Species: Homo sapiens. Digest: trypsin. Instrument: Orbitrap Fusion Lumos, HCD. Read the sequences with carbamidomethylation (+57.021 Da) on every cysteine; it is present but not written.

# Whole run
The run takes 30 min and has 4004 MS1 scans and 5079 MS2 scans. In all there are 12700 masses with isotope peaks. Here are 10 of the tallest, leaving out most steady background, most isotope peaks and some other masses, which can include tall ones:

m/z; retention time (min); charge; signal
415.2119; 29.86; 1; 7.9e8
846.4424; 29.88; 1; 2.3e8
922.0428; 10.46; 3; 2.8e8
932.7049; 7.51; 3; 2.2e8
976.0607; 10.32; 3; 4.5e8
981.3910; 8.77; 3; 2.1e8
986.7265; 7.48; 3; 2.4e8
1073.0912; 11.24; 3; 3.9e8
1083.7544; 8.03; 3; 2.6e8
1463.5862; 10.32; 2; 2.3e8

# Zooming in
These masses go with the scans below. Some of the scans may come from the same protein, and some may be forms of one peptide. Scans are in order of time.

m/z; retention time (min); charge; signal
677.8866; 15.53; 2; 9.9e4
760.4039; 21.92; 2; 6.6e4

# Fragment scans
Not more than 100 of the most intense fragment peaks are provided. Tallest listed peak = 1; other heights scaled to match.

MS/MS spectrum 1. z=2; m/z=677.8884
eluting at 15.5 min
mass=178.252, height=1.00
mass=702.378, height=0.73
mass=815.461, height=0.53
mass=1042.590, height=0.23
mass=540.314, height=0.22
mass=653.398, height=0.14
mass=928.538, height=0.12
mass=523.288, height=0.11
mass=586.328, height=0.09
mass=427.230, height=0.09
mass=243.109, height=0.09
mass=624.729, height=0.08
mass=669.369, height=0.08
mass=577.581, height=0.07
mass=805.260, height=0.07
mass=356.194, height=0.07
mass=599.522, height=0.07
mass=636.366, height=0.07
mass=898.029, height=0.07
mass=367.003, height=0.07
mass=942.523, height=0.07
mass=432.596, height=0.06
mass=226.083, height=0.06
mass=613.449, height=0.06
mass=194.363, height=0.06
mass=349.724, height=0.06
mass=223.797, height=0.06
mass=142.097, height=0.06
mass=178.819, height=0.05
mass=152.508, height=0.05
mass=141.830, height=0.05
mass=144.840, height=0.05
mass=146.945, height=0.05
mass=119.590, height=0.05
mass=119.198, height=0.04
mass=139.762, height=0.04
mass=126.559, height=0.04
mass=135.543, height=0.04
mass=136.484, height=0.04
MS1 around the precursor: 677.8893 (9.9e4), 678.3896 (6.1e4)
Peak identities:
- 702.378: y8
- 815.461: y9 +I
- 928.538: y10 +I
- 1042.590: y11 +N
- 427.230: b4
- 540.314: b5 +I
- 653.398: b6 +I
- 523.288: b5-NH3
- 636.366: b6-NH3
- 669.369: p-NH3^2
- 243.109: internal QN
- 356.194: internal LQN
Peptide matches:
- ALQNIIPASTGAAK (high)
Protein: Glyceraldehyde-3-phosphate dehydrogenase (GAPDH, P04406)

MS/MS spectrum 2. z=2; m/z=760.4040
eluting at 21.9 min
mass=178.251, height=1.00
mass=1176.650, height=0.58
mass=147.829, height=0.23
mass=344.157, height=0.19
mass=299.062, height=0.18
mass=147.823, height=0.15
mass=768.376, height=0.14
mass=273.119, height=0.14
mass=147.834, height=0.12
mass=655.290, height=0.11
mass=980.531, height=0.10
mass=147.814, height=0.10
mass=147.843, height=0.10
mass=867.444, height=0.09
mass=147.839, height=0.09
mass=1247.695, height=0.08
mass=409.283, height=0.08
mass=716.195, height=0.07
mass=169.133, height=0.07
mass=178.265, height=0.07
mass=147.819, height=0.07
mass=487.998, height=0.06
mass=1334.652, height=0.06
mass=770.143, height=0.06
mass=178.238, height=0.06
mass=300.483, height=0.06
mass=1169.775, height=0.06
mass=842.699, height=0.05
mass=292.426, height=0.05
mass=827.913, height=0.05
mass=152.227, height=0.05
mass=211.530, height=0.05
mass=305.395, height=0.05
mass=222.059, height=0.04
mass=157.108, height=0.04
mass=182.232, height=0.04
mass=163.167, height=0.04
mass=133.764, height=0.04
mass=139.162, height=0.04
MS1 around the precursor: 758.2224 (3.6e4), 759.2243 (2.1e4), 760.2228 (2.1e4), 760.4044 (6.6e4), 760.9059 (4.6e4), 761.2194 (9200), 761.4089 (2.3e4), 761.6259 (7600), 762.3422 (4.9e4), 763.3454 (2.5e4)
Peak identities:
- 655.290: y5
- 768.376: y6 +I
- 867.444: y7 +V
- 980.531: y8 +L
- 1176.650: y10 +PV
- 1247.695: y11 +A
- 273.119: b3 +SGQ
- 344.157: b4 +A
- 409.283: internal PVLV
Peptide matches:
- SGQAPVLVIYED[+14.0157]SK (very low)
- SGQAPVLVIYE[+14.0157]DSK (very low)
Localization is not certain.
Protein: Immunoglobulin lambda variable 3-10 (IGLV3-10, A0A075B6K4), if the peptide is right

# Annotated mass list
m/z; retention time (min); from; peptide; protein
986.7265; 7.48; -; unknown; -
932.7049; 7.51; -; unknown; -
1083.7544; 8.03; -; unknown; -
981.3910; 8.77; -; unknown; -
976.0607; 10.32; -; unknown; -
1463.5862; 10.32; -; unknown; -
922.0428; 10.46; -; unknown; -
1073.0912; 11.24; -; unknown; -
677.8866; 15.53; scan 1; ALQNIIPASTGAAK; GAPDH
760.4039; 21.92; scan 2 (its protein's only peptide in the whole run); SGQAPVLVIYED[+14.0157]SK (only a guess); IGLV3-10, if the peptide is right (rests on one peptide)
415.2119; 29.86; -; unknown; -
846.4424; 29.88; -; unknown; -